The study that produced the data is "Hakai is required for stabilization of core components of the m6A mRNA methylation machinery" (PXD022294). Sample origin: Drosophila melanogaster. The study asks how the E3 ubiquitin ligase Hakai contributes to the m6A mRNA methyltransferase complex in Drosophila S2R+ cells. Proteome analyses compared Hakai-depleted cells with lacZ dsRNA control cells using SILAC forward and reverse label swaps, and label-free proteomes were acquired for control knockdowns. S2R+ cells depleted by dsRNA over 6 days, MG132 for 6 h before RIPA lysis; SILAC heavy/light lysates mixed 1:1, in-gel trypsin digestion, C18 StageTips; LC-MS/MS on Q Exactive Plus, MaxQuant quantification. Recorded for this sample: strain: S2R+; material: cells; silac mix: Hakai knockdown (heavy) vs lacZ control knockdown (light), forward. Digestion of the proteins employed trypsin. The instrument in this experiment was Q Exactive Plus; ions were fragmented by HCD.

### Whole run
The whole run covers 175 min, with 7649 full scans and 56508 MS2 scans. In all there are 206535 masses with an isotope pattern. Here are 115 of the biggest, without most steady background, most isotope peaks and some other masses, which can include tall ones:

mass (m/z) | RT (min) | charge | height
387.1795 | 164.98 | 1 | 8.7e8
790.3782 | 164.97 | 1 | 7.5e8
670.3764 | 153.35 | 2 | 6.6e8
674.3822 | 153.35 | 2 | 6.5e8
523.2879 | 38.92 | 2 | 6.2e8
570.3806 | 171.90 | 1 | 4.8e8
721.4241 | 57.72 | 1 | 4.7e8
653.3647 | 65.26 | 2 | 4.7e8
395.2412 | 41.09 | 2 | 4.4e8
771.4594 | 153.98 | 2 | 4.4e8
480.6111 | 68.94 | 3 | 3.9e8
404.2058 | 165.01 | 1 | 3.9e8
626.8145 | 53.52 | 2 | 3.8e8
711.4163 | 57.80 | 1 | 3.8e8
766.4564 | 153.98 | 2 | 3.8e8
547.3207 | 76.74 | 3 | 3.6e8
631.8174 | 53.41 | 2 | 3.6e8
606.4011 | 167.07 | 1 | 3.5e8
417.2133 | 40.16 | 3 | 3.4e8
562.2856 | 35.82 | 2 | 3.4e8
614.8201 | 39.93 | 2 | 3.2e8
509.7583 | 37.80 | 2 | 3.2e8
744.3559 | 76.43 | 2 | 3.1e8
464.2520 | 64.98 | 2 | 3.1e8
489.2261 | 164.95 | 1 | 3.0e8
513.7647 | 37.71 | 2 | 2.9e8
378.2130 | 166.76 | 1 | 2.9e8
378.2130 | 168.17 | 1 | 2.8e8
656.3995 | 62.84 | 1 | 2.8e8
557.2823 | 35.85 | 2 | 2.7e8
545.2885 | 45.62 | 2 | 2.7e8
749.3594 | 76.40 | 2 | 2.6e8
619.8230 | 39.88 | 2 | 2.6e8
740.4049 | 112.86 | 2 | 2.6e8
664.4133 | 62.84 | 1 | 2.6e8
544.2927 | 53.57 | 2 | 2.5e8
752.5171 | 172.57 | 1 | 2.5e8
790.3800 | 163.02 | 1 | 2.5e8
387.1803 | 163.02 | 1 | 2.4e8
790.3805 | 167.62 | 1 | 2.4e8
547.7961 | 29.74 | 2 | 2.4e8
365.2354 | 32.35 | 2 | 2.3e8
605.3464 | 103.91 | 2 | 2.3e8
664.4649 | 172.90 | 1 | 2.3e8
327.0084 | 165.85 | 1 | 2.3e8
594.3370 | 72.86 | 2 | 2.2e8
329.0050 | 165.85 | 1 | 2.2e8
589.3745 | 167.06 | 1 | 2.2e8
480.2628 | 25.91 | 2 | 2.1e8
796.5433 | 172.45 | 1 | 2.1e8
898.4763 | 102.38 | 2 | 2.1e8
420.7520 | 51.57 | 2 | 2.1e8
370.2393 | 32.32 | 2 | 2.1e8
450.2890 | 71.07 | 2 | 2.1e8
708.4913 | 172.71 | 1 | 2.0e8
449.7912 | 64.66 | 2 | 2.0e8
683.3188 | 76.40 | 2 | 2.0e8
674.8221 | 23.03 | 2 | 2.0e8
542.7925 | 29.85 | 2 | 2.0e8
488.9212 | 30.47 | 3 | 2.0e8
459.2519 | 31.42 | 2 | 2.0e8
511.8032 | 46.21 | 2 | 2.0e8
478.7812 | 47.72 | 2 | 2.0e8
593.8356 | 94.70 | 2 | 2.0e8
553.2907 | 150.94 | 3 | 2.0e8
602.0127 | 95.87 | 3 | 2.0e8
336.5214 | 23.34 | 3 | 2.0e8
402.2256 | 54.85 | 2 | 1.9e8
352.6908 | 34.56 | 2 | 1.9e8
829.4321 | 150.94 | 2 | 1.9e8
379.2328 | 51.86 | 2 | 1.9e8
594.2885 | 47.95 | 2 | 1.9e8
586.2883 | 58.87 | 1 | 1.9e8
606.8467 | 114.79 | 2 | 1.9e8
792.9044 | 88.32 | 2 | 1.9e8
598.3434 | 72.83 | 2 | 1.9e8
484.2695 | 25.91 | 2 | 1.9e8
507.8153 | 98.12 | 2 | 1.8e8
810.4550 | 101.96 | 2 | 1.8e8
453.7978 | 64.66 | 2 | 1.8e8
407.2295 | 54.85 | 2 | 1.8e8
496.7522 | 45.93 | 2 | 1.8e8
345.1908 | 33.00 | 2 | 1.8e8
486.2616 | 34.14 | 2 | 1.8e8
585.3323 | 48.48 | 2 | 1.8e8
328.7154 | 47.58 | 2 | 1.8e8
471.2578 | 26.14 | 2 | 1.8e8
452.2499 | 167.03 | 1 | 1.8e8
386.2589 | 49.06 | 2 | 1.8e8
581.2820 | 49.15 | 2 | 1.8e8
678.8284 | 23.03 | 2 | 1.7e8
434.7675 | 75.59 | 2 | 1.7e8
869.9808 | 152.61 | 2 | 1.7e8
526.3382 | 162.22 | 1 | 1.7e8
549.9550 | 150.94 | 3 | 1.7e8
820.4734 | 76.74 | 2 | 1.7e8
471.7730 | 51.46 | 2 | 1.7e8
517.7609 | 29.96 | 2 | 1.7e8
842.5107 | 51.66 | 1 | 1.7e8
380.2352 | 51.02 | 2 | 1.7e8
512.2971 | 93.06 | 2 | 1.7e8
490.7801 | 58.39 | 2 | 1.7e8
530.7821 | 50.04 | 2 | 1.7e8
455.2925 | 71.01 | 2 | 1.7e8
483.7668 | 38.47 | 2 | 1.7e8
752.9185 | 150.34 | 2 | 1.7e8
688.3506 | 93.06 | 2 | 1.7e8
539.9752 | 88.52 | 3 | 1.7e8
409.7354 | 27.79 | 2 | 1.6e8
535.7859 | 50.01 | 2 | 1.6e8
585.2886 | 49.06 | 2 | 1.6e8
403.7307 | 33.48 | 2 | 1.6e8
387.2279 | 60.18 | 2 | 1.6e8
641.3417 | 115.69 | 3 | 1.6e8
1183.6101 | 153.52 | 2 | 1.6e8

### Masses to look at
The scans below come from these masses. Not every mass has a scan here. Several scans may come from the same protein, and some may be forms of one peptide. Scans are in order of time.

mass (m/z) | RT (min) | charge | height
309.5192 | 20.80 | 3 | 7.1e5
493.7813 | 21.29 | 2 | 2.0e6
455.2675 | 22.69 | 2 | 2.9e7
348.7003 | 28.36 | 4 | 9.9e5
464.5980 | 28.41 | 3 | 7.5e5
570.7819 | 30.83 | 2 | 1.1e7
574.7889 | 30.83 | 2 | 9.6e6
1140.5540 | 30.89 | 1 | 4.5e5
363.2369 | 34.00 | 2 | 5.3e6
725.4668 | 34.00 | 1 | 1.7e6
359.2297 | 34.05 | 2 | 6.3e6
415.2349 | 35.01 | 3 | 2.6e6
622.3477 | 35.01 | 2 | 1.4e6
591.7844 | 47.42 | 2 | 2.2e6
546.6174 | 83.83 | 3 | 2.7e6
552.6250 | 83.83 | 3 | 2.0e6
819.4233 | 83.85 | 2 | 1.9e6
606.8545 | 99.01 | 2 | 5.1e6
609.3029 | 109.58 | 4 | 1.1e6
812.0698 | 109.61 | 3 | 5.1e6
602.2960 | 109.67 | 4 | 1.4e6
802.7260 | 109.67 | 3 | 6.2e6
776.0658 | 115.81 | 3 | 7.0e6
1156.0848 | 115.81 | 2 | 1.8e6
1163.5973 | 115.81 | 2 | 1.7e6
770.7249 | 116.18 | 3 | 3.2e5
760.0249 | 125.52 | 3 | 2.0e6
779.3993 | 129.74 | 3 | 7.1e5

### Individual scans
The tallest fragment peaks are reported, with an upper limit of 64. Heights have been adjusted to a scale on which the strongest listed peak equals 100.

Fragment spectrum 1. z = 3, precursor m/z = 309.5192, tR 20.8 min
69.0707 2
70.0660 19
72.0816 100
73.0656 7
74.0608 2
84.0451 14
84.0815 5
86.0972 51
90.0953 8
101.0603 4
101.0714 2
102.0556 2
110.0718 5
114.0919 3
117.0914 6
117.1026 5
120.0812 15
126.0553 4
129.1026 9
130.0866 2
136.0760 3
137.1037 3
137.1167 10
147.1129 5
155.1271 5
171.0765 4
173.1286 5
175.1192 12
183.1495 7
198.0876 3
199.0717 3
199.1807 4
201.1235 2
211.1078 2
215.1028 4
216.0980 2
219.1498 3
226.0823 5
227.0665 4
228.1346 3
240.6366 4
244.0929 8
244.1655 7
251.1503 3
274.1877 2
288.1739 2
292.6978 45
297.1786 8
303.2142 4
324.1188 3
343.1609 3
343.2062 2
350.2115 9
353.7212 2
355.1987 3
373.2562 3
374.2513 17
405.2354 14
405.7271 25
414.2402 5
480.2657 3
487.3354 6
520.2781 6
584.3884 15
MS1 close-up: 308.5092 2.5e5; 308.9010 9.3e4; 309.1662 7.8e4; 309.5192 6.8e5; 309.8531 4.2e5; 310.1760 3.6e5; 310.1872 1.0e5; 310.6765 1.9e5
Top candidate: VQDPIAKR (prob. 0.99)
From: Ribosome biogenesis protein NOP53 (CG1785, Q9W3C2)
Annotated peaks: 70.0660 imm P; 72.0816 imm V; 84.0451 imm Q-NH3; 84.0815 imm K-NH3; 86.0972 imm L/I; 101.0714 imm Q; 175.1192 y1; 211.1078 b2-NH3; 216.0980 int. QD-CO; 228.1346 b2; 244.0929 int. QD; 292.6978 y5^2; 303.2142 y2; 343.1609 b3; 350.2115 y6^2; 374.2513 y3; 405.2354 y7-H2O^2; 405.7271 y7-NH3^2; 414.2402 y7^2; 487.3354 y4; 584.3884 y5

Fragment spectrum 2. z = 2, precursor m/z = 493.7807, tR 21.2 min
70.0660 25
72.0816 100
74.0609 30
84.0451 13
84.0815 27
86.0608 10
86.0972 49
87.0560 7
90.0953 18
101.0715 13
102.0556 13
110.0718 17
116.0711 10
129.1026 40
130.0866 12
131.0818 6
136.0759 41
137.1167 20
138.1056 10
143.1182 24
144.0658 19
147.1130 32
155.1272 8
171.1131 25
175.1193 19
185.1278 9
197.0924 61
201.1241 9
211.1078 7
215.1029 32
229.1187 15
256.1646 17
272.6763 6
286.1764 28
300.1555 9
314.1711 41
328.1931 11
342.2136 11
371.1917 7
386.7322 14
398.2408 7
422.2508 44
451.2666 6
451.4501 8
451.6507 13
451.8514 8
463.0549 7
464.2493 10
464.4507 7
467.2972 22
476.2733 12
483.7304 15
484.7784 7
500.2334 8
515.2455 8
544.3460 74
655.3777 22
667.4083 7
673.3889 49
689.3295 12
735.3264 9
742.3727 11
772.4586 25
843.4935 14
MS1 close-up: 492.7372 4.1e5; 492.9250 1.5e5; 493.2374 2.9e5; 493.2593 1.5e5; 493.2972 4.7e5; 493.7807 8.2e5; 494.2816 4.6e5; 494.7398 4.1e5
Top candidate: [Acetyl]-TAVEPATKK (prob. 0.99)
From: Ribosome biogenesis protein NOP53 (CG1785, Q9W3C2)
Annotated peaks: 70.0660 imm P; 72.0816 imm V; 74.0609 imm T; 84.0451 imm E-H2O; 84.0815 imm K-NH3; 102.0556 imm E; 116.0711 a1; 129.1026 y1-H2O; 130.0866 y1-NH3; 143.1182 int. AV-CO; 144.0658 b1; 147.1130 y1; 171.1131 int. AV; 197.0924 b2-H2O; 201.1241 int. VE-CO; 211.1078 int. VE-H2O; 215.1029 b2; 229.1187 int. VE; 272.6763 y5^2; 286.1764 a3; 300.1555 int. AVE; 314.1711 b3; 328.1931 y6-H2O^2; 386.7322 y7^2; 398.2408 int. PATK; 422.2508 y8^2; 484.7784 precursor-H2O^2; 544.3460 y5; 655.3777 y6-H2O; 673.3889 y6; 772.4586 y7; 843.4935 y8

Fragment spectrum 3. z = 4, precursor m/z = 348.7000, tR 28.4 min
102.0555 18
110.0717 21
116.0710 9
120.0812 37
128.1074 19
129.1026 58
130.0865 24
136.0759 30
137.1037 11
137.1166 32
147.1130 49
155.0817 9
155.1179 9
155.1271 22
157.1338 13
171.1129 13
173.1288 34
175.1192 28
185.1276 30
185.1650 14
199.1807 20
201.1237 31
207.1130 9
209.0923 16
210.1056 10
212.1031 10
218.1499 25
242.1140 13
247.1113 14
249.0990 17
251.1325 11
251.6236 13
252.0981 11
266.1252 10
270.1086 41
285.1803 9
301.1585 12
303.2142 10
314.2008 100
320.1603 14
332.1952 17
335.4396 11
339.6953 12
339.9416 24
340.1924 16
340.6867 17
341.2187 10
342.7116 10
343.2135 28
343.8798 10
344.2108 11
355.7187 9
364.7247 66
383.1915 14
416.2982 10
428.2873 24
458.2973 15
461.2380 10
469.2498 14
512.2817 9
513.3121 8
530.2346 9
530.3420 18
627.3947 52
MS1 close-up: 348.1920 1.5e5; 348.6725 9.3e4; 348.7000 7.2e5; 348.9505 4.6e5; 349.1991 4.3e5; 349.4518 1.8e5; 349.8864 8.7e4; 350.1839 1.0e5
Top candidate: QHTPTVTPNLKR (prob. 0.99)
From: Host cell factor (Hcf, Q9V4C8)
Annotated peaks: 110.0717 imm H; 175.1192 y1; 249.0990 b2-NH3; 266.1252 b2; 303.2142 y2; 314.2008 y5^2; 355.7187 y6-H2O^2; 364.7247 y6^2; 416.2982 y3; 513.3121 y9^2; 530.3420 y4; 627.3947 y5

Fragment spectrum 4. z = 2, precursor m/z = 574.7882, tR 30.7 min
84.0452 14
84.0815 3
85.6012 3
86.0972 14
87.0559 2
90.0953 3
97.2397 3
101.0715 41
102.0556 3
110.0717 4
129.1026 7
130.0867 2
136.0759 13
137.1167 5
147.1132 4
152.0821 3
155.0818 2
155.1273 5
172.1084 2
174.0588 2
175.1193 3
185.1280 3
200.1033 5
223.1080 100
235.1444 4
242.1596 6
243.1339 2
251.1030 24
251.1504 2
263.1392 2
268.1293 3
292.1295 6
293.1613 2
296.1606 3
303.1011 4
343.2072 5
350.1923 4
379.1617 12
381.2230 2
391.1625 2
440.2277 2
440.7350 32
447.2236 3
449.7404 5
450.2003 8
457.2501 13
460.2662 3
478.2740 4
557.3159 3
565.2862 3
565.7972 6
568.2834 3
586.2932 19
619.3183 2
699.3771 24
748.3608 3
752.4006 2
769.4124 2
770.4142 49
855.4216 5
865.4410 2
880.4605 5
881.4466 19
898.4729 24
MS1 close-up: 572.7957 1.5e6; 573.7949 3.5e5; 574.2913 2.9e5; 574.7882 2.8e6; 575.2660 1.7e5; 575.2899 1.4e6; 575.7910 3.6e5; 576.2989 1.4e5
Top candidate: SYQALENTSK[Label:13C(6)15N(2)] (prob. 0.99)
From: Ribosome biogenesis protein NOP53 (CG1785, Q9W3C2)
Annotated peaks: 84.0452 imm E-H2O; 86.0972 imm L/I; 87.0559 imm N; 101.0715 imm Q; 102.0556 imm E; 136.0759 imm Y; 137.1167 y1-H2O; 155.1273 y1; 172.1084 int. QA-CO; 185.1280 int. AL; 200.1033 int. QA; 223.1080 a2; 242.1596 y2; 243.1339 int. LE; 251.1030 b2; 292.1295 int. YQ; 343.2072 y3; 350.1923 y6^2; 379.1617 b3; 440.2277 y4-NH3; 440.7350 y8-H2O^2; 449.7404 y8^2; 450.2003 b4; 457.2501 y4; 568.2834 y5-H2O; 586.2932 y5; 699.3771 y6; 752.4006 y7-H2O; 770.4142 y7; 880.4605 y8-H2O; 881.4466 y8-NH3; 898.4729 y8

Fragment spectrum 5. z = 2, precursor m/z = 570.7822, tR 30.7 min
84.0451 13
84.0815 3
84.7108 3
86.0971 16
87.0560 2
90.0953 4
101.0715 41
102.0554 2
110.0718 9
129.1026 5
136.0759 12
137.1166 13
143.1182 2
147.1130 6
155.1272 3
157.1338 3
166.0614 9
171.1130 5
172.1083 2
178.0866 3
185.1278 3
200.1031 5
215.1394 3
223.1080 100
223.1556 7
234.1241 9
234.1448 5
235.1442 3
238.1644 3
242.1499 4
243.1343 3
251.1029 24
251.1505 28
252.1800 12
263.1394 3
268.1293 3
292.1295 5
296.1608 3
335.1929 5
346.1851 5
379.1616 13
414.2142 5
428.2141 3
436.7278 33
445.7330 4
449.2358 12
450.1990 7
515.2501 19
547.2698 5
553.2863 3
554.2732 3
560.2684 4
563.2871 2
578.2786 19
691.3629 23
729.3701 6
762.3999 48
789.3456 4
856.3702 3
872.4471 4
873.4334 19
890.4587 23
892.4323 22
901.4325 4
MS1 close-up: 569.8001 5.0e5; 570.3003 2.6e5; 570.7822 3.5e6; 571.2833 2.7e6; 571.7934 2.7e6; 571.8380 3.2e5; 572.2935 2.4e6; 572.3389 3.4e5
Relative to scan 4, the neutral mass is about 8.01 Da lighter. The peaks in common include that scan's b2, b3 and b4. Shifted by that mass: that scan's y1 to 147.1130, y2 to 234.1448, y3 to 335.1929, y4 to 449.2358, y5 to 578.2786.
Top candidate: SYQALENTSK (prob. 0.99)
From: Ribosome biogenesis protein NOP53 (CG1785, Q9W3C2)
Annotated peaks: 84.0451 imm E-H2O; 84.0815 imm K-NH3; 86.0971 imm L/I; 87.0560 imm N; 101.0715 imm Q; 102.0554 imm E; 129.1026 y1-H2O; 136.0759 imm Y; 147.1130 y1; 157.1338 int. AL-CO; 172.1083 int. QA-CO; 185.1278 int. AL; 200.1031 int. QA; 215.1394 int. LE-CO; 223.1080 a2; 234.1448 y2; 243.1343 int. LE; 251.1029 b2; 292.1295 int. YQ; 335.1929 y3; 346.1851 y6^2; 379.1616 b3; 428.2141 int. ALEN; 436.7278 y8-H2O^2; 445.7330 y8^2; 449.2358 y4; 450.1990 b4; 560.2684 y5-H2O; 563.2871 b5; 578.2786 y5; 691.3629 y6; 762.3999 y7; 789.3456 b7-NH3; 872.4471 y8-H2O; 873.4334 y8-NH3; 890.4587 y8

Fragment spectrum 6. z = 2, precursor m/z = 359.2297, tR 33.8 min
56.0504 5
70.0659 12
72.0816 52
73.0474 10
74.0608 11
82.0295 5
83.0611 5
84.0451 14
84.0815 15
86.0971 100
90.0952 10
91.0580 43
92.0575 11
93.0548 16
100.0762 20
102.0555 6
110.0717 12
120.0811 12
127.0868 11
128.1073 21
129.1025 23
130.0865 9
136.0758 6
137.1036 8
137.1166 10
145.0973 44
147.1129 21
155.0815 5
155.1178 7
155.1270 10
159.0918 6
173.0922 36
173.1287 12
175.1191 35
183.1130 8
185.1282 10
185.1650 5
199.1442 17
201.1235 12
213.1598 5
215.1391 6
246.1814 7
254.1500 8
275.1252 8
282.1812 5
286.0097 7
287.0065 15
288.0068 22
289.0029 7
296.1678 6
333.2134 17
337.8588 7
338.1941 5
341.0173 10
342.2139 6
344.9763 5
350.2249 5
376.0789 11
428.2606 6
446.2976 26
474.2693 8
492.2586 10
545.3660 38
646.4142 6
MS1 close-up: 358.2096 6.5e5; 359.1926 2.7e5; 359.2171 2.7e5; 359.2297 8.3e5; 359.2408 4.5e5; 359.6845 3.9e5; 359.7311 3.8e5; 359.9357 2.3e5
Top candidate: ATVLSVK (prob. 0.99)
From: Ribosome biogenesis protein NOP53 (CG1785, Q9W3C2)
Annotated peaks: 72.0816 imm V; 74.0608 imm T; 84.0815 imm K-NH3; 86.0971 imm L/I; 129.1025 y1-H2O; 130.0865 y1-NH3; 145.0973 a2; 147.1129 y1; 155.0815 b2-H2O; 173.0922 b2; 173.1287 int. TV-CO; 183.1130 int. TV-H2O; 185.1650 int. VL-CO; 201.1235 int. TV; 213.1598 int. VL; 215.1391 y4-NH3^2; 246.1814 y2; 254.1500 b3-H2O; 333.2134 y3; 350.2249 precursor-H2O^2; 446.2976 y4; 545.3660 y5; 646.4142 y6

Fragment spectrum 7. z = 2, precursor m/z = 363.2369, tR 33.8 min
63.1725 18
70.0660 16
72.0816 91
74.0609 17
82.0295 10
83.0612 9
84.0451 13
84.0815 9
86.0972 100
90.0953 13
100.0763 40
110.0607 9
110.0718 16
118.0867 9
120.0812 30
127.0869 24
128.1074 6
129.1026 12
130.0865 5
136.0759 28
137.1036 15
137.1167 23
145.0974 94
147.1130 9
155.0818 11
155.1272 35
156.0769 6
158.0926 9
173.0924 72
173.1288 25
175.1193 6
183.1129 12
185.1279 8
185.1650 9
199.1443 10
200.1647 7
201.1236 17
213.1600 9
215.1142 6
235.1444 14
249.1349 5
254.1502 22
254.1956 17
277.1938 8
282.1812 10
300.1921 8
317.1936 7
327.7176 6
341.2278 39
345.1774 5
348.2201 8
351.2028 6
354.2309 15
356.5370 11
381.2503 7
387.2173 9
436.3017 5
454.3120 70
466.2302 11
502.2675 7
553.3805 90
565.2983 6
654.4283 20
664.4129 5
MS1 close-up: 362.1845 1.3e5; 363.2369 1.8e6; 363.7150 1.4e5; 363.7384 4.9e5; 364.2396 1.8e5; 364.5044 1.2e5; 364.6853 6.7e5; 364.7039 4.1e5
Compared with scan 6, this peptide measures about 8.01 Da heavier. The peaks in common include that scan's b2. Shifted by that mass: that scan's y1 to 155.1272, y2 to 254.1956, y3 to 341.2278, y4 to 454.3120, y5 to 553.3805.
Top candidate: ATVLSVK[Label:13C(6)15N(2)] (prob. 0.99)
From: Ribosome biogenesis protein NOP53 (CG1785, Q9W3C2)
Annotated peaks: 72.0816 imm V; 74.0609 imm T; 86.0972 imm L/I; 137.1167 y1-H2O; 145.0974 a2; 155.0818 b2-H2O; 155.1272 y1; 173.0924 b2; 173.1288 int. TV-CO; 183.1129 int. TV-H2O; 185.1650 int. VL-CO; 201.1236 int. TV; 213.1600 int. VL; 254.1502 b3-H2O; 254.1956 y2; 277.1938 y5^2; 282.1812 int. VLS-H2O; 300.1921 int. VLS; 327.7176 y6^2; 341.2278 y3; 354.2309 precursor-H2O^2; 436.3017 y4-H2O; 454.3120 y4; 553.3805 y5; 654.4283 y6

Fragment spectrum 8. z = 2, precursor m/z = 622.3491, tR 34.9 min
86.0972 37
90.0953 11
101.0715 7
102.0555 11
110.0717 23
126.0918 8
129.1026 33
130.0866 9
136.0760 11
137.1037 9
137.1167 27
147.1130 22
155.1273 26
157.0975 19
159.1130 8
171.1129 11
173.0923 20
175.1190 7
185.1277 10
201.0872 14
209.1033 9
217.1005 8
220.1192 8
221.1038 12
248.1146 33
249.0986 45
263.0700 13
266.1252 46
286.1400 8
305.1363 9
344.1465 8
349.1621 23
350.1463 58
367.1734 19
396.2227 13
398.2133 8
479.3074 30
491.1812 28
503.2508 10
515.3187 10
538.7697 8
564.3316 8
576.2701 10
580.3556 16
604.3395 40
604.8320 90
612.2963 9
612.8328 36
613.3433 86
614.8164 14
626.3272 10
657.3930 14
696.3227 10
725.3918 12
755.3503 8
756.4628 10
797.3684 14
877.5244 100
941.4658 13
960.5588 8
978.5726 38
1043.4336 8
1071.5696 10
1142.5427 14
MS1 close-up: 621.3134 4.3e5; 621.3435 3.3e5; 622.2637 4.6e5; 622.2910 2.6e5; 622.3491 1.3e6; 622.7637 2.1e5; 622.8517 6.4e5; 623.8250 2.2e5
Relative to scan 3, the neutral mass is about 148.09 Da lighter. The peaks in common include that scan's b2. Shifted by that mass: that scan's y2 to 155.1273 (y1 here), y5 to 479.3074 (y4 here).
Top candidate: QHTPTVTPNLK[Label:13C(6)15N(2)] (prob. 0.99)
From: Host cell factor (Hcf, Q9V4C8)
Annotated peaks: 86.0972 imm L/I; 101.0715 a1; 110.0717 imm H; 137.1167 y1-H2O; 155.1273 y1; 248.1146 b2-H2O; 249.0986 b2-NH3; 266.1252 b2; 349.1621 b3-H2O; 350.1463 b3-NH3; 367.1734 b3; 479.3074 y4; 580.3556 y5; 613.3433 precursor-H2O^2; 877.5244 y8; 960.5588 y9-H2O; 978.5726 y9; 1071.5696 b10-H2O

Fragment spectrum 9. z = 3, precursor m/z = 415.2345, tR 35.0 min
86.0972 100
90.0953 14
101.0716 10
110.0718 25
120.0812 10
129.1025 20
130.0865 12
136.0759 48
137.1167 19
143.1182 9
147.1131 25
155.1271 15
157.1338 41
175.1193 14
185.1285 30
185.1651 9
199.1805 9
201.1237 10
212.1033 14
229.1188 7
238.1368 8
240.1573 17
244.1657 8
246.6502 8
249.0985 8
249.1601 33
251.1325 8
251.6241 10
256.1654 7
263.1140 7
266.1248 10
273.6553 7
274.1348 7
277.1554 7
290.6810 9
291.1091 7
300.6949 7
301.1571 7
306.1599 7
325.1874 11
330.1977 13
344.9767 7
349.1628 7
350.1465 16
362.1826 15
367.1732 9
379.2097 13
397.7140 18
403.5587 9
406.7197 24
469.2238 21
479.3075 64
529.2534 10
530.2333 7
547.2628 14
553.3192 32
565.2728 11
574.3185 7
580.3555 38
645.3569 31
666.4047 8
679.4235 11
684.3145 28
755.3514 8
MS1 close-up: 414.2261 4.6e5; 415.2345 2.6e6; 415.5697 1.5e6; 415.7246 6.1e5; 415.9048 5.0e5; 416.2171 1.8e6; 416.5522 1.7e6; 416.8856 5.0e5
The same neutral mass as scan 8, in a different charge state and at about the same time. The peaks in common include scan 8's b2, b3, y1, y4 and y5.
Top candidate: QHTPTVTPNLK[Label:13C(6)15N(2)] (prob. 0.99)
From: Host cell factor (Hcf, Q9V4C8)
Annotated peaks: 86.0972 imm L/I; 101.0716 a1; 110.0718 imm H; 137.1167 y1-H2O; 155.1271 y1; 240.1573 y4^2; 249.0985 b2-NH3; 266.1248 b2; 274.1348 b5-H2O^2; 290.6810 y5^2; 325.1874 int. PNL; 349.1628 b3-H2O; 350.1465 b3-NH3; 367.1732 b3; 479.3075 y4; 547.2628 b5-H2O; 565.2728 b5; 580.3555 y5; 679.4235 y6

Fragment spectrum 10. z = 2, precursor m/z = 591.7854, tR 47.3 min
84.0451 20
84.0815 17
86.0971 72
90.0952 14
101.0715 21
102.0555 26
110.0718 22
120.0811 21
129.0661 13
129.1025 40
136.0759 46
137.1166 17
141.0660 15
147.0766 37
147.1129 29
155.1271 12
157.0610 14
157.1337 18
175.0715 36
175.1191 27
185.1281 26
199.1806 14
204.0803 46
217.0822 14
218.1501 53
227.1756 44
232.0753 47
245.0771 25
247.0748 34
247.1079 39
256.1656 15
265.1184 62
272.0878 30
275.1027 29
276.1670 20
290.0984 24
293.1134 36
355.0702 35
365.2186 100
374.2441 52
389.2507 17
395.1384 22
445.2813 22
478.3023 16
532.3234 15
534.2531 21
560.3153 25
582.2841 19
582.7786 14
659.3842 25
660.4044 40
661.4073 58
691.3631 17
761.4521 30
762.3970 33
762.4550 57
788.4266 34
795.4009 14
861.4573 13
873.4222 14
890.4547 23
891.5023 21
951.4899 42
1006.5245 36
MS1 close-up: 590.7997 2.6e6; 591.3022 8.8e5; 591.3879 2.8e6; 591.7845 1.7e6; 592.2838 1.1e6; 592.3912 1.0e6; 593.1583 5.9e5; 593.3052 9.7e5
Top candidate: [Acetyl]-SYQALENTSK (prob. 0.30) or another sequence or form (prob. 0.70)
From: Ribosome biogenesis protein NOP53 (CG1785, Q9W3C2), if the peptide is right
Annotated peaks: 84.0451 imm E-H2O; 84.0815 imm K-NH3; 86.0971 imm L/I; 101.0715 imm Q; 102.0555 a1; 129.1025 y1-H2O; 136.0759 imm Y; 147.1129 y1; 265.1184 a2; 275.1027 b2-H2O; 293.1134 b2; 582.7786 precursor-H2O^2; 691.3631 y6; 762.3970 y7; 890.4547 y8

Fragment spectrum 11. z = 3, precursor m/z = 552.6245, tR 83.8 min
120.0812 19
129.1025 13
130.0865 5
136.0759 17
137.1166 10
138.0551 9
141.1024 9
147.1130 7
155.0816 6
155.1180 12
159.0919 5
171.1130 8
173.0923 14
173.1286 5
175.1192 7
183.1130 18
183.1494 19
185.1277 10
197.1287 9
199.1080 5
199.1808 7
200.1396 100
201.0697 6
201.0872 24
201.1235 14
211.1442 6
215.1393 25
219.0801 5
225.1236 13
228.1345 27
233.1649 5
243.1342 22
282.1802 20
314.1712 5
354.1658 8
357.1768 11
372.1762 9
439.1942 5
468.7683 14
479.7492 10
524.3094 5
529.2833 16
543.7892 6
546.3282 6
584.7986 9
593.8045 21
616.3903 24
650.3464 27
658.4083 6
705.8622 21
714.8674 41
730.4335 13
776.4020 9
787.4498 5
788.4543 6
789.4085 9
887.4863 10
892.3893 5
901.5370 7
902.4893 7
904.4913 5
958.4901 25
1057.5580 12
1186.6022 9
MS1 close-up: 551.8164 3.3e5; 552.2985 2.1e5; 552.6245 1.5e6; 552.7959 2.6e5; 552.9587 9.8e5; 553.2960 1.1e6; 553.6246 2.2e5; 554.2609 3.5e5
Top candidate: NIELEVC[Nethylmaleimide]NPTK[Label:13C(6)15N(2)]PR[Label:13C(6)15N(4)] (prob. 0.99)
From: Ribosome biogenesis protein NOP53 (CG1785, Q9W3C2)
Annotated peaks: 171.1130 int. PT-CO; 185.1277 y1; 199.1080 int. PT; 200.1396 a2; 215.1393 int. IE-CO; 225.1236 int. IE-H2O; 228.1345 b2; 243.1342 int. IE; 282.1802 y2; 354.1658 int. ELE-H2O; 357.1768 b3; 372.1762 int. ELE; 479.7492 y7^2; 529.2833 y8^2; 584.7986 y9-H2O^2; 593.8045 y9^2; 616.3903 y5; 650.3464 y10^2; 705.8622 y11-H2O^2; 714.8674 y11^2; 730.4335 y6; 958.4901 y7; 1057.5580 y8; 1186.6022 y9

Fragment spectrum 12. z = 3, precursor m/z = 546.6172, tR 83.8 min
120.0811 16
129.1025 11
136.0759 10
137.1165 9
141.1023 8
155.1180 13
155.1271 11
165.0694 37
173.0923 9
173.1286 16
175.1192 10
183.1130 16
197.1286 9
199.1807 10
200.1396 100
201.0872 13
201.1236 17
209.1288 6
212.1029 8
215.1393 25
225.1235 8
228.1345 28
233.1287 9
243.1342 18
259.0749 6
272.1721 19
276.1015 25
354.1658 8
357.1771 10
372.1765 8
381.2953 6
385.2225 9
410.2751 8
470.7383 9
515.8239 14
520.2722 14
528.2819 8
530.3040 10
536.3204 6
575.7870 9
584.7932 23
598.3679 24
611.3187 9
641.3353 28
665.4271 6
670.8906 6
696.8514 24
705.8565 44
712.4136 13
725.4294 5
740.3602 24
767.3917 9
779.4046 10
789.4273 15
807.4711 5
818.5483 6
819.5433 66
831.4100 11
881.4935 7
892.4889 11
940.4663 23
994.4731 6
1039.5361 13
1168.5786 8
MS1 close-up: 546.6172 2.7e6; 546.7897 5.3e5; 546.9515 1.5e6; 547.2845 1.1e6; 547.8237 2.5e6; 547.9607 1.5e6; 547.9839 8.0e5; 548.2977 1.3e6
Compared with scan 11, this peptide measures about 18.02 Da lighter. The peaks in common include scan 11's b2 and b3. Shifted by that mass, divided by the ion's charge: scan 11's y5 to 598.3679, y6 to 712.4136, y7 to 940.4663, y7^2 to 470.7383, y8 to 1039.5361.
Top candidate: NIELEVC[Nethylmaleimide]NPTKPR (prob. 0.99)
From: Ribosome biogenesis protein NOP53 (CG1785, Q9W3C2)
Annotated peaks: 175.1192 y1; 200.1396 a2; 212.1029 int. NP; 215.1393 int. IE-CO; 225.1235 int. IE-H2O; 228.1345 b2; 243.1342 int. IE; 272.1721 y2; 354.1658 int. ELE-H2O; 357.1771 b3; 372.1765 int. ELE; 470.7383 y7^2; 520.2722 y8^2; 575.7870 y9-H2O^2; 584.7932 y9^2; 598.3679 y5; 641.3353 y10^2; 696.8514 y11-H2O^2; 705.8565 y11^2; 712.4136 y6; 940.4663 y7; 1039.5361 y8; 1168.5786 y9

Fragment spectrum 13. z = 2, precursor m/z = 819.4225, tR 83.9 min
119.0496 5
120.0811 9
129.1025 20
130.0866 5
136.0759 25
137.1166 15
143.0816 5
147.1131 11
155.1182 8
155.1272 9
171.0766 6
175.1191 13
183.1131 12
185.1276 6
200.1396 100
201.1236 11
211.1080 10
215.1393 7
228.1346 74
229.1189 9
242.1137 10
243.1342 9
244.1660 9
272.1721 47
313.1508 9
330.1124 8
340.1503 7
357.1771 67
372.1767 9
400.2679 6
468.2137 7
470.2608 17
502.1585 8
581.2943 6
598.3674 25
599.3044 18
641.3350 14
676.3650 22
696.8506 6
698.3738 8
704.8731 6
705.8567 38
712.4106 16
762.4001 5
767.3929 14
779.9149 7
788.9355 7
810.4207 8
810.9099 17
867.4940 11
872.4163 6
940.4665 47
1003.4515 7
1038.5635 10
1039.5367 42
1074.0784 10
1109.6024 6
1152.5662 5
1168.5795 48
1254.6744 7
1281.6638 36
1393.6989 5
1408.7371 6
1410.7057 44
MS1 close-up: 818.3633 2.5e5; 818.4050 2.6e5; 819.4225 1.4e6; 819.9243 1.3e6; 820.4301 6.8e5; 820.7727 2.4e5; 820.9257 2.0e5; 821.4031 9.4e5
Same neutral mass as scan 12, at another charge and at about the same time. Shared peaks include scan 12's y2, y5, y6, y7, y8, y9, y10^2 and y11^2.
Top candidate: NIELEVC[Nethylmaleimide]NPTKPR (prob. 0.99)
From: Ribosome biogenesis protein NOP53 (CG1785, Q9W3C2)
Annotated peaks: 175.1191 y1; 200.1396 a2; 201.1236 int. EV-CO; 211.1080 b2-NH3; 215.1393 int. IE-CO; 228.1346 b2; 229.1189 int. EV; 243.1342 int. IE; 272.1721 y2; 313.1508 int. NPT; 340.1503 b3-NH3; 357.1771 b3; 372.1767 int. ELE; 400.2679 y3; 470.2608 b4; 581.2943 b5-H2O; 598.3674 y5; 599.3044 b5; 641.3350 y10^2; 696.8506 y11-H2O^2; 698.3738 b6; 705.8567 y11^2; 712.4106 y6; 762.4001 y12^2; 810.4207 precursor-H2O^2; 810.9099 precursor-NH3^2; 940.4665 y7; 1039.5367 y8; 1168.5795 y9; 1281.6638 y10; 1410.7057 y11

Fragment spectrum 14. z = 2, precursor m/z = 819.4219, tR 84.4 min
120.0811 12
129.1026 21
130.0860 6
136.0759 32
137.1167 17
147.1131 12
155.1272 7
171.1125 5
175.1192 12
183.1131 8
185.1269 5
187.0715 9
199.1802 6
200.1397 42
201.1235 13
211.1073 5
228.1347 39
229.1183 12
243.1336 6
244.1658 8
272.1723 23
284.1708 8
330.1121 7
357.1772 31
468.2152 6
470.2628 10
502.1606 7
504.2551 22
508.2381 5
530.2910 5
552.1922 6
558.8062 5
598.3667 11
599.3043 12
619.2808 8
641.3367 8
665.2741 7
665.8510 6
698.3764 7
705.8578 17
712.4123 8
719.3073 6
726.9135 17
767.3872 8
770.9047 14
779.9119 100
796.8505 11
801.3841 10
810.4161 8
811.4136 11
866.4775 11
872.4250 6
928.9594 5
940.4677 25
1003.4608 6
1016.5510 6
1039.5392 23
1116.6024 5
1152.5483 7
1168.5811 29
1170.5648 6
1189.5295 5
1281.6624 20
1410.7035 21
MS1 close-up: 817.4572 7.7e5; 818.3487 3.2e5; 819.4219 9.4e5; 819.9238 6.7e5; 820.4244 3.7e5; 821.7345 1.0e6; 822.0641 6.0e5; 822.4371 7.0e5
Same neutral mass as scan 12, in a different charge state. Recurring here: that scan's y2, y5, y6, y7, y8, y9, y10^2 and y11^2.
Top candidate: NIELEVC[Nethylmaleimide]NPTKPR (prob. 0.99)
From: Ribosome biogenesis protein NOP53 (CG1785, Q9W3C2)
Annotated peaks: 175.1192 y1; 200.1397 a2; 201.1235 int. EV-CO; 211.1073 b2-NH3; 228.1347 b2; 229.1183 int. EV; 243.1336 int. IE; 272.1723 y2; 357.1772 b3; 470.2628 b4; 598.3667 y5; 599.3043 b5; 641.3367 y10^2; 698.3764 b6; 705.8578 y11^2; 712.4123 y6; 810.4161 precursor-H2O^2; 940.4677 y7; 1039.5392 y8; 1168.5811 y9; 1281.6624 y10; 1410.7035 y11

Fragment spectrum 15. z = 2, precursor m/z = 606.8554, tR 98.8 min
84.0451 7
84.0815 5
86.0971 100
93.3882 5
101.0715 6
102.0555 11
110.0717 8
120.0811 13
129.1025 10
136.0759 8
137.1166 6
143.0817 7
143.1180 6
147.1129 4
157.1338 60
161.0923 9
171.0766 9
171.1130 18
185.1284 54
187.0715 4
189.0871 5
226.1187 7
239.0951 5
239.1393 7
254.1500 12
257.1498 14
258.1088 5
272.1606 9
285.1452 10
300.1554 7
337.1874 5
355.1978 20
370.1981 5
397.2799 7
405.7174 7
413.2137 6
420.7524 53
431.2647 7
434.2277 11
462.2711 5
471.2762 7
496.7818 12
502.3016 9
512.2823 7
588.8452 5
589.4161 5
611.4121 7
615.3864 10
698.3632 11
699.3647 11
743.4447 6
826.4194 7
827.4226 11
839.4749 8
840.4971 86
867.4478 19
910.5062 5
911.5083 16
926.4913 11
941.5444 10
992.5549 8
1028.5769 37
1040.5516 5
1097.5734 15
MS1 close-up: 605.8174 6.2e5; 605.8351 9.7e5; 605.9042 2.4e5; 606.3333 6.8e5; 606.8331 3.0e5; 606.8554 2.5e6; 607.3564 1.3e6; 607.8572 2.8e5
Top candidate: ALSTPQLAFVR[Label:13C(6)15N(4)] (prob. 0.99)
From: Host cell factor (Hcf, Q9V4C8)
Annotated peaks: 84.0451 imm Q-NH3; 86.0971 imm L/I; 101.0715 imm Q; 120.0811 imm F; 157.1338 a2; 161.0923 int. ST-CO; 171.0766 int. ST-H2O; 185.1284 b2; 189.0871 int. ST; 226.1187 int. PQ; 254.1500 b3-H2O; 272.1606 b3; 355.1978 b4-H2O; 420.7524 y7^2; 431.2647 y3; 462.2711 y8-H2O^2; 471.2762 y8^2; 502.3016 y4; 615.3864 y5; 743.4447 y6; 840.4971 y7; 941.5444 y8; 1028.5769 b10

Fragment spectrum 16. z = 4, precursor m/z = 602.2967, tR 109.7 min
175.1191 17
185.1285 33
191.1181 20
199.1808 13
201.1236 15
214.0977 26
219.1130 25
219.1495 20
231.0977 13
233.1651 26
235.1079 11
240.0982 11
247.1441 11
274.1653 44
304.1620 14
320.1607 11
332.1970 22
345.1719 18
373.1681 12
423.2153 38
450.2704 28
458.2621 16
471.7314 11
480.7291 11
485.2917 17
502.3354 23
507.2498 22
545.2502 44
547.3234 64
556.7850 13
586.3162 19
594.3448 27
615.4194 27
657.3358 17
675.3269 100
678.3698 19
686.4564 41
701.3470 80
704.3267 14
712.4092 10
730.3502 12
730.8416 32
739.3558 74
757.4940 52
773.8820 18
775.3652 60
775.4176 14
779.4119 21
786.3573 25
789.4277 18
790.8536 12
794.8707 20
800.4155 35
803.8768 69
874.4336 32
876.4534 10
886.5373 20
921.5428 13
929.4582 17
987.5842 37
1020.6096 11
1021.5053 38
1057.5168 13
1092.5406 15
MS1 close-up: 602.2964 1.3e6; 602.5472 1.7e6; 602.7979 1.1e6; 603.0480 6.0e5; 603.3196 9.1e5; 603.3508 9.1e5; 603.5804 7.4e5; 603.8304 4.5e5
Top candidate: KTDIQDVEQFLEDQRQEER (prob. 0.99)
From: Ribosome biogenesis protein NOP53 (CG1785, Q9W3C2)
Annotated peaks: 175.1191 y1; 304.1620 y2; 423.2153 y6^2; 458.2621 b4; 480.7291 y7^2; 545.2502 y8^2; 586.3162 b5; 675.3269 y10^2; 701.3470 b6; 730.3502 y11-H2O^2; 730.8416 y11-NH3^2; 739.3558 y11^2; 794.8707 y12-H2O^2; 800.4155 b7; 803.8768 y12^2; 929.4582 b8; 1057.5168 b9

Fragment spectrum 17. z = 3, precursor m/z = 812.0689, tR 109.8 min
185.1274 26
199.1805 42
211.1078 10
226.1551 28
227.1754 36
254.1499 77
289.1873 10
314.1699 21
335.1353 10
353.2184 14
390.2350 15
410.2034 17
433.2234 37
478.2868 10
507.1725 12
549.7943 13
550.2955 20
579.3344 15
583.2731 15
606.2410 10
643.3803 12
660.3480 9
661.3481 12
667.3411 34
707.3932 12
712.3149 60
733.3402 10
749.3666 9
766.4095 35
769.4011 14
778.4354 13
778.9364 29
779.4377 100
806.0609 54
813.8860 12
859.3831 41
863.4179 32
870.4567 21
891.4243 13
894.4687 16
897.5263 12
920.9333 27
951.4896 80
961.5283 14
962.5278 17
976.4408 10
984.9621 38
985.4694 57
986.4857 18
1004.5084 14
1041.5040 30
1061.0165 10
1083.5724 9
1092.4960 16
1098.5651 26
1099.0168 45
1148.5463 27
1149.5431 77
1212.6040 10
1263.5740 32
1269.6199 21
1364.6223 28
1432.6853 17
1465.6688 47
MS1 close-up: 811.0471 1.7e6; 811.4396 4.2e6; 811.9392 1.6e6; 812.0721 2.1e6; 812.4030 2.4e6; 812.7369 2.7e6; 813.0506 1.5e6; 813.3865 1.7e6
Top candidate: K[Label:13C(6)15N(2)]TDIQDVEQFLEDQR[Label:13C(6)15N(4)]QEER[Label:13C(6)15N(4)] (prob. 0.99)
From: Ribosome biogenesis protein NOP53 (CG1785, Q9W3C2)
Annotated peaks: 185.1274 y1; 314.1699 y2; 410.2034 int. DQR[Label:13C(6)15N(4)]; 433.2234 y6^2; 749.3666 y11^2; 806.0609 precursor-H2O^3; 813.8860 y12^2; 863.4179 y13^2; 920.9333 y14^2; 976.4408 y15-NH3^2; 984.9621 y15^2; 985.4694 y15^2 isotope; 1041.5040 y16^2; 1061.0165 b17^2; 1099.0168 y17^2; 1149.5431 y18^2; 1212.6040 b10

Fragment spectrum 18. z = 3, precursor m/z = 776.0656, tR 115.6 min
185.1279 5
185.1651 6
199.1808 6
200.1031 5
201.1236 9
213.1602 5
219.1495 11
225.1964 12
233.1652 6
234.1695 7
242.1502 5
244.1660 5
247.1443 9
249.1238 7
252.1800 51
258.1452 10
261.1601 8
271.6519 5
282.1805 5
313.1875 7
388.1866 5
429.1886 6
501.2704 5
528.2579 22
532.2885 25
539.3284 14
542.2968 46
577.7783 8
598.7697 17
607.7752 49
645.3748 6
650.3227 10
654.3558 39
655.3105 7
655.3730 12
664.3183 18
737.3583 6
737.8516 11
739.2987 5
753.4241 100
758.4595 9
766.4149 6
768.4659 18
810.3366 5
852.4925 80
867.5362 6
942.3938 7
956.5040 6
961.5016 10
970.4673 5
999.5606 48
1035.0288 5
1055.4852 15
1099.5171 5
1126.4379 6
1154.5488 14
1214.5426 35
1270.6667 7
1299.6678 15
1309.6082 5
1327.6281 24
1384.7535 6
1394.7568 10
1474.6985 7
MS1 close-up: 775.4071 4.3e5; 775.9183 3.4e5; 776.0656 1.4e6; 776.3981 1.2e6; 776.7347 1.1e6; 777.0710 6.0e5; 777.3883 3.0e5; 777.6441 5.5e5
Top candidate: VGTFADK[Label:13C(6)15N(2)]QDEDLFVVDSSLPK[Label:13C(6)15N(2)] (prob. 0.99)
From: Ribosome biogenesis protein NOP53 (CG1785, Q9W3C2)
Annotated peaks: 201.1236 int. SL; 219.1495 int. FV-CO; 234.1695 y2-H2O; 247.1443 int. FV; 249.1238 int. TF; 252.1800 y2; 258.1452 b3; 261.1601 y5-H2O^2; 539.3284 y5; 598.7697 b11-H2O^2; 607.7752 b11^2; 654.3558 y6; 655.3105 b12-H2O^2; 664.3183 b12^2; 737.8516 b13^2; 753.4241 y7; 852.4925 y8; 970.4673 b9; 999.5606 y9; 1035.0288 y18^2; 1099.5171 b10; 1214.5426 b11; 1309.6082 b12-H2O; 1327.6281 b12; 1474.6985 b13

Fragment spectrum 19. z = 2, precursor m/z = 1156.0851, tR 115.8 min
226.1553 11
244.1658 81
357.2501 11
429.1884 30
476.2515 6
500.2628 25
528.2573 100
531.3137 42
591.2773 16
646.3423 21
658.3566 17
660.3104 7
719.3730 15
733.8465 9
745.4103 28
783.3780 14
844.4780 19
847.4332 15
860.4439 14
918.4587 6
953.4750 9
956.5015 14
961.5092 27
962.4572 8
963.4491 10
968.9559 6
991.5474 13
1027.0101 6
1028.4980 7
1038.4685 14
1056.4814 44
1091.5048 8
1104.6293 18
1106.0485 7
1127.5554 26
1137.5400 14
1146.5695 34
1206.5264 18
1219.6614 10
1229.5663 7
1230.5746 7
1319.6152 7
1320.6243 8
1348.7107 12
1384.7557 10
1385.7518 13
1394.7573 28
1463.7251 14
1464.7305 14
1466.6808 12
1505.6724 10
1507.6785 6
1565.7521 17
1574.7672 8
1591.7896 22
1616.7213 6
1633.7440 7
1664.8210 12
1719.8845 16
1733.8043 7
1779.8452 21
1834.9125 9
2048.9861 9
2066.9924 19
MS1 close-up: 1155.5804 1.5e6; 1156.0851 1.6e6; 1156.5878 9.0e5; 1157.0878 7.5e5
Top candidate: VGTFADKQDEDLFVVDSSLPK with an M+1 precursor (prob. 0.99)
From: Ribosome biogenesis protein NOP53 (CG1785, Q9W3C2)
Annotated peaks: 226.1553 y2-H2O; 244.1658 y2; 357.2501 y3; 476.2515 b5; 531.3137 y5; 591.2773 b6; 646.3423 y6; 660.3104 b12^2; 719.3730 b7; 733.8465 b13^2; 745.4103 y7; 783.3780 b14^2; 844.4780 y8; 847.4332 b8; 860.4439 y15^2; 953.4750 y17^2; 962.4572 b9; 991.5474 y9; 1027.0101 y18^2; 1091.5048 b10; 1104.6293 y10; 1106.0485 y20^2; 1146.5695 precursor-H2O^2; 1206.5264 b11; 1219.6614 y11; 1319.6152 b12; 1320.6243 b12 isotope; 1348.7107 y12; 1463.7251 y13; 1464.7305 y13 isotope; 1466.6808 b13; 1565.7521 b14; 1574.7672 y14-NH3; 1591.7896 y14; 1664.8210 b15; 1719.8845 y15; 1779.8452 b16; 1834.9125 y16; 2048.9861 b19-H2O; 2066.9924 b19

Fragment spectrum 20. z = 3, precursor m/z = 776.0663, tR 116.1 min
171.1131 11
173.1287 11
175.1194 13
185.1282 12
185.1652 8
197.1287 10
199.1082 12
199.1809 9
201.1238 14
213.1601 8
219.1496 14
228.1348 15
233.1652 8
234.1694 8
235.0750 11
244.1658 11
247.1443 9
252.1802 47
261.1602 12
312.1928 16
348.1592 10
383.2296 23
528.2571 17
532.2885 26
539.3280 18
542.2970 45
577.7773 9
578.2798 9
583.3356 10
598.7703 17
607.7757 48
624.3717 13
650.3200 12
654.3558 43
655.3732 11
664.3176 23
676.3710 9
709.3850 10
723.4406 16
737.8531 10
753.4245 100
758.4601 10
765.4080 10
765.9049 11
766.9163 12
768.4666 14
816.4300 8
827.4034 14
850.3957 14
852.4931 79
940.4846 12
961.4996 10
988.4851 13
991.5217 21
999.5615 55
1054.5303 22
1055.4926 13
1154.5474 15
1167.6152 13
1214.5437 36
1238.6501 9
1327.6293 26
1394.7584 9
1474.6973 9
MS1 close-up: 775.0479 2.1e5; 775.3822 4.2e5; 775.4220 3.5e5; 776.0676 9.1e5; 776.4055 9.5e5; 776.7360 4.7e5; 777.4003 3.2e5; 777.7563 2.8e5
Same precursor as scan 18 and at about the same time. The peaks in common include that scan's b13, b13^2, y2, y5, y6, y7, y8 and y9.
Top candidate: VGTFADK[Label:13C(6)15N(2)]QDEDLFVVDSSLPK[Label:13C(6)15N(2)] (prob. 0.90)
From: Ribosome biogenesis protein NOP53 (CG1785, Q9W3C2)
Annotated peaks: 173.1287 int. SL-CO; 201.1238 int. SL; 219.1496 int. FV-CO; 234.1694 y2-H2O; 247.1443 int. FV; 252.1802 y2; 261.1602 y5-H2O^2; 539.3280 y5; 598.7703 b11-H2O^2; 607.7757 b11^2; 654.3558 y6; 664.3176 b12^2; 737.8531 b13^2; 753.4245 y7; 852.4931 y8; 961.4996 y17^2; 999.5615 y9; 1214.5437 b11; 1327.6293 b12; 1474.6973 b13

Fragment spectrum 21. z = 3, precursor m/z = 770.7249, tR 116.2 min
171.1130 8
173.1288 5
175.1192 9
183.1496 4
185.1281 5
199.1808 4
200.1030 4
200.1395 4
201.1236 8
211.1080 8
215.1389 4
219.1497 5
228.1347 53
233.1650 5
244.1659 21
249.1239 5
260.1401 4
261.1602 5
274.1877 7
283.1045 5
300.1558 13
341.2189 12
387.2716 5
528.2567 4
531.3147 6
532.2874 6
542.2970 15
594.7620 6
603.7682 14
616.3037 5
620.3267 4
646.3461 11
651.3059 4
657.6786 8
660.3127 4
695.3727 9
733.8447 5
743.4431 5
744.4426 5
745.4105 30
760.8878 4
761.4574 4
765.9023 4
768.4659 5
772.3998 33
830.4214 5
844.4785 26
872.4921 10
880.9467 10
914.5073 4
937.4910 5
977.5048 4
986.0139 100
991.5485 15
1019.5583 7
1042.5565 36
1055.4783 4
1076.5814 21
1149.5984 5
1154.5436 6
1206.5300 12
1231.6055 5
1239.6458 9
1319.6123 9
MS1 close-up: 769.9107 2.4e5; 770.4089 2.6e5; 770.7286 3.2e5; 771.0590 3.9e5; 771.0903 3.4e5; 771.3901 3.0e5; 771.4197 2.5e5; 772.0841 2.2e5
Top candidate: VGTFADKQDEDLFVVDSSLPK (prob. 0.90)
From: Ribosome biogenesis protein NOP53 (CG1785, Q9W3C2)
Annotated peaks: 244.1659 y2; 531.3147 y5; 594.7620 b11-H2O^2; 603.7682 b11^2; 646.3461 y6; 651.3059 b12-H2O^2; 660.3127 b12^2; 733.8447 b13^2; 745.4105 y7; 844.4785 y8; 991.5485 y9; 1206.5300 b11; 1319.6123 b12

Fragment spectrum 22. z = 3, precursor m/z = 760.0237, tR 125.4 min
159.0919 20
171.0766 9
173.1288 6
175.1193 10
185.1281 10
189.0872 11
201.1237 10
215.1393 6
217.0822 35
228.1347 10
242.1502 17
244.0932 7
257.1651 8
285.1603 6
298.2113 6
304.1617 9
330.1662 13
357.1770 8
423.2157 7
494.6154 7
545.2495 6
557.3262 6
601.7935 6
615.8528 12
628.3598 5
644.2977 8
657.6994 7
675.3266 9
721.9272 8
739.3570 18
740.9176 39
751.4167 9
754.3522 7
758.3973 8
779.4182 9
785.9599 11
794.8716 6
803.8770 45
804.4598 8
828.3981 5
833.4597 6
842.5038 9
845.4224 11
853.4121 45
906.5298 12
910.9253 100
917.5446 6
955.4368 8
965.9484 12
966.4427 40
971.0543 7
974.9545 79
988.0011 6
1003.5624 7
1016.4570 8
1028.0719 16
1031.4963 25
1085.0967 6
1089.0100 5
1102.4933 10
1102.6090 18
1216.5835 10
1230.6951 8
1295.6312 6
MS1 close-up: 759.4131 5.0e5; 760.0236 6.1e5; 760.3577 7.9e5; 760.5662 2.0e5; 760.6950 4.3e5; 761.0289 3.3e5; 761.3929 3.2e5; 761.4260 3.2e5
Relative to scan 16, the neutral mass is about 128.11 Da lighter. Shared peaks include scan 16's y1, y2, y6^2, y8^2, y10^2, y11^2 and y12^2.
Top candidate: TDIQDVEQFLEDQRQEER (prob. 0.99)
From: Ribosome biogenesis protein NOP53 (CG1785, Q9W3C2)
Annotated peaks: 175.1193 y1; 189.0872 a2; 217.0822 b2; 242.1502 int. IQ; 244.0932 int. QD; 304.1617 y2; 330.1662 b3; 357.1770 int. DIQ; 423.2157 y6^2; 545.2495 y8^2; 601.7935 y9^2; 675.3266 y10^2; 739.3570 y11^2; 754.3522 precursor-NH3^3; 794.8716 y12-H2O^2; 803.8770 y12^2; 828.3981 y6-NH3; 845.4224 y6; 853.4121 y13^2; 910.9253 y14^2; 965.9484 y15-H2O^2; 966.4427 y15-NH3^2; 974.9545 y15^2; 1031.4963 y16^2; 1089.0100 y17^2

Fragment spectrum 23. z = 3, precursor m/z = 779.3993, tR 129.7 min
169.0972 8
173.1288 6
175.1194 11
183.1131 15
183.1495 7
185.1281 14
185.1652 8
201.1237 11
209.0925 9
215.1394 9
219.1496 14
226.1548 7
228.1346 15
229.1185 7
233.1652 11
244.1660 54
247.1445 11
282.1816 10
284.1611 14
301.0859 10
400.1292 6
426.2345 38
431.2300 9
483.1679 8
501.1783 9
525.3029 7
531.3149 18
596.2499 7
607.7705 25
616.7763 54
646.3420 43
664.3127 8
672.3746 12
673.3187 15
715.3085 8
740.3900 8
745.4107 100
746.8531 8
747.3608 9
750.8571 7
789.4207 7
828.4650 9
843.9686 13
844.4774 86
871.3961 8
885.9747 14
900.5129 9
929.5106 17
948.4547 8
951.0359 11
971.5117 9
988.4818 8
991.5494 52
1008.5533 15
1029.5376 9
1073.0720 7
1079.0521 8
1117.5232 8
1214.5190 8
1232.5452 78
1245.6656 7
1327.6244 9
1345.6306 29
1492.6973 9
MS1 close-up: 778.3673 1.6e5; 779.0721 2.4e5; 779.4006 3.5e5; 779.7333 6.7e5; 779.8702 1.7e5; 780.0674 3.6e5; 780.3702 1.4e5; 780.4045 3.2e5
Relative to scan 21, the neutral mass is about 26.02 Da heavier. Recurring here: that scan's y2, y5, y6, y7, y8 and y9. Shifted by that mass, divided by the ion's charge: that scan's b11 to 1232.5452, b11^2 to 616.7763, b12 to 1345.6306, b12^2 to 673.3187, b13^2 to 746.8531.
Top candidate: [Delta:H(2)C(2)]-VGTFADKQDEDLFVVDSSLPK (prob. 0.50) or another sequence or form (prob. 0.50)
From: Ribosome biogenesis protein NOP53 (CG1785, Q9W3C2), if the peptide is right
Annotated peaks: 173.1288 int. SL-CO; 183.1131 b2; 201.1237 int. SL; 219.1496 int. FV-CO; 226.1548 y2-H2O; 229.1185 int. DL; 244.1660 y2; 247.1445 int. FV; 284.1611 b3; 431.2300 b4; 531.3149 y5; 607.7705 b11-H2O^2; 616.7763 b11^2; 646.3420 y6; 664.3127 b12-H2O^2; 673.3187 b12^2; 745.4107 y7; 746.8531 b13^2; 747.3608 b13^2 isotope; 844.4774 y8; 988.4818 b9; 991.5494 y9; 1117.5232 b10; 1232.5452 b11; 1327.6244 b12-H2O; 1345.6306 b12; 1492.6973 b13

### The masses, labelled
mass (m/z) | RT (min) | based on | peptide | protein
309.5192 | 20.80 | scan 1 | VQDPIAKR | CG1785
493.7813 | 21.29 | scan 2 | [Acetyl]-TAVEPATKK | CG1785
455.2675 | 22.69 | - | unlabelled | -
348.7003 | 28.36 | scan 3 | QHTPTVTPNLKR | Hcf
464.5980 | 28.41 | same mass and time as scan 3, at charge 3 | QHTPTVTPNLKR | Hcf
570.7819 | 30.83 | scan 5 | SYQALENTSK | CG1785
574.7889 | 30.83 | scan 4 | SYQALENTSK[Label:13C(6)15N(2)] | CG1785
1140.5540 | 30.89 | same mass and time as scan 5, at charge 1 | SYQALENTSK | CG1785
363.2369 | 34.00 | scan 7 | ATVLSVK[Label:13C(6)15N(2)] | CG1785
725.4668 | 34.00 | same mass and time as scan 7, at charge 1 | ATVLSVK[Label:13C(6)15N(2)] | CG1785
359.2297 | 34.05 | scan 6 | ATVLSVK | CG1785
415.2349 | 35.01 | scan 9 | QHTPTVTPNLK[Label:13C(6)15N(2)] | Hcf
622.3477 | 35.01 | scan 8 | QHTPTVTPNLK[Label:13C(6)15N(2)] | Hcf
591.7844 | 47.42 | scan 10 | [Acetyl]-SYQALENTSK (only a guess) | CG1785, if the peptide is right
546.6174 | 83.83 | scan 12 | NIELEVC[Nethylmaleimide]NPTKPR | CG1785
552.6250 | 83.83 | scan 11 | NIELEVC[Nethylmaleimide]NPTK[Label:13C(6)15N(2)]PR[Label:13C(6)15N(4)] | CG1785
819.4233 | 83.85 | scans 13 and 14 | NIELEVC[Nethylmaleimide]NPTKPR | CG1785
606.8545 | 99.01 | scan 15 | ALSTPQLAFVR[Label:13C(6)15N(4)] | Hcf
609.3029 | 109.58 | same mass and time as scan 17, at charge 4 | K[Label:13C(6)15N(2)]TDIQDVEQFLEDQR[Label:13C(6)15N(4)]QEER[Label:13C(6)15N(4)] | CG1785
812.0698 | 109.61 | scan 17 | K[Label:13C(6)15N(2)]TDIQDVEQFLEDQR[Label:13C(6)15N(4)]QEER[Label:13C(6)15N(4)] | CG1785
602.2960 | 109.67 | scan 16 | KTDIQDVEQFLEDQRQEER | CG1785
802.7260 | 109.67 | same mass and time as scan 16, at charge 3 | KTDIQDVEQFLEDQRQEER | CG1785
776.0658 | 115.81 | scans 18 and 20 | VGTFADK[Label:13C(6)15N(2)]QDEDLFVVDSSLPK[Label:13C(6)15N(2)] | CG1785
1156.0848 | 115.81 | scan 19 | VGTFADKQDEDLFVVDSSLPK with an M+1 precursor | CG1785
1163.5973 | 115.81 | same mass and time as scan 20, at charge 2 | VGTFADK[Label:13C(6)15N(2)]QDEDLFVVDSSLPK[Label:13C(6)15N(2)] | CG1785
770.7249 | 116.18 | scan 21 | VGTFADKQDEDLFVVDSSLPK | CG1785
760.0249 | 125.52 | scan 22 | TDIQDVEQFLEDQRQEER | CG1785
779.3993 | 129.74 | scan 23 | [Delta:H(2)C(2)]-VGTFADKQDEDLFVVDSSLPK (uncertain) | CG1785, if the peptide is right

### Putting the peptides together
- Scans 1, 2, 4, 5, 6, 7, 11, 12, 13, 14, 16, 17, 18, 19, 20, 21 and 22: 8 peptides of Ribosome biogenesis protein NOP53 (CG1785, Q9W3C2). These scans cover residues 2-10, 23-62, 65-71, 84-101 and 112-124 of its 478 residues. Scans 10 and 23 may belong here too.
- Scans 3, 8, 9 and 15: 3 peptides of Host cell factor (Hcf, Q9V4C8). These scans cover residues 1392-1402 and 1460-1471 of its 1500 residues.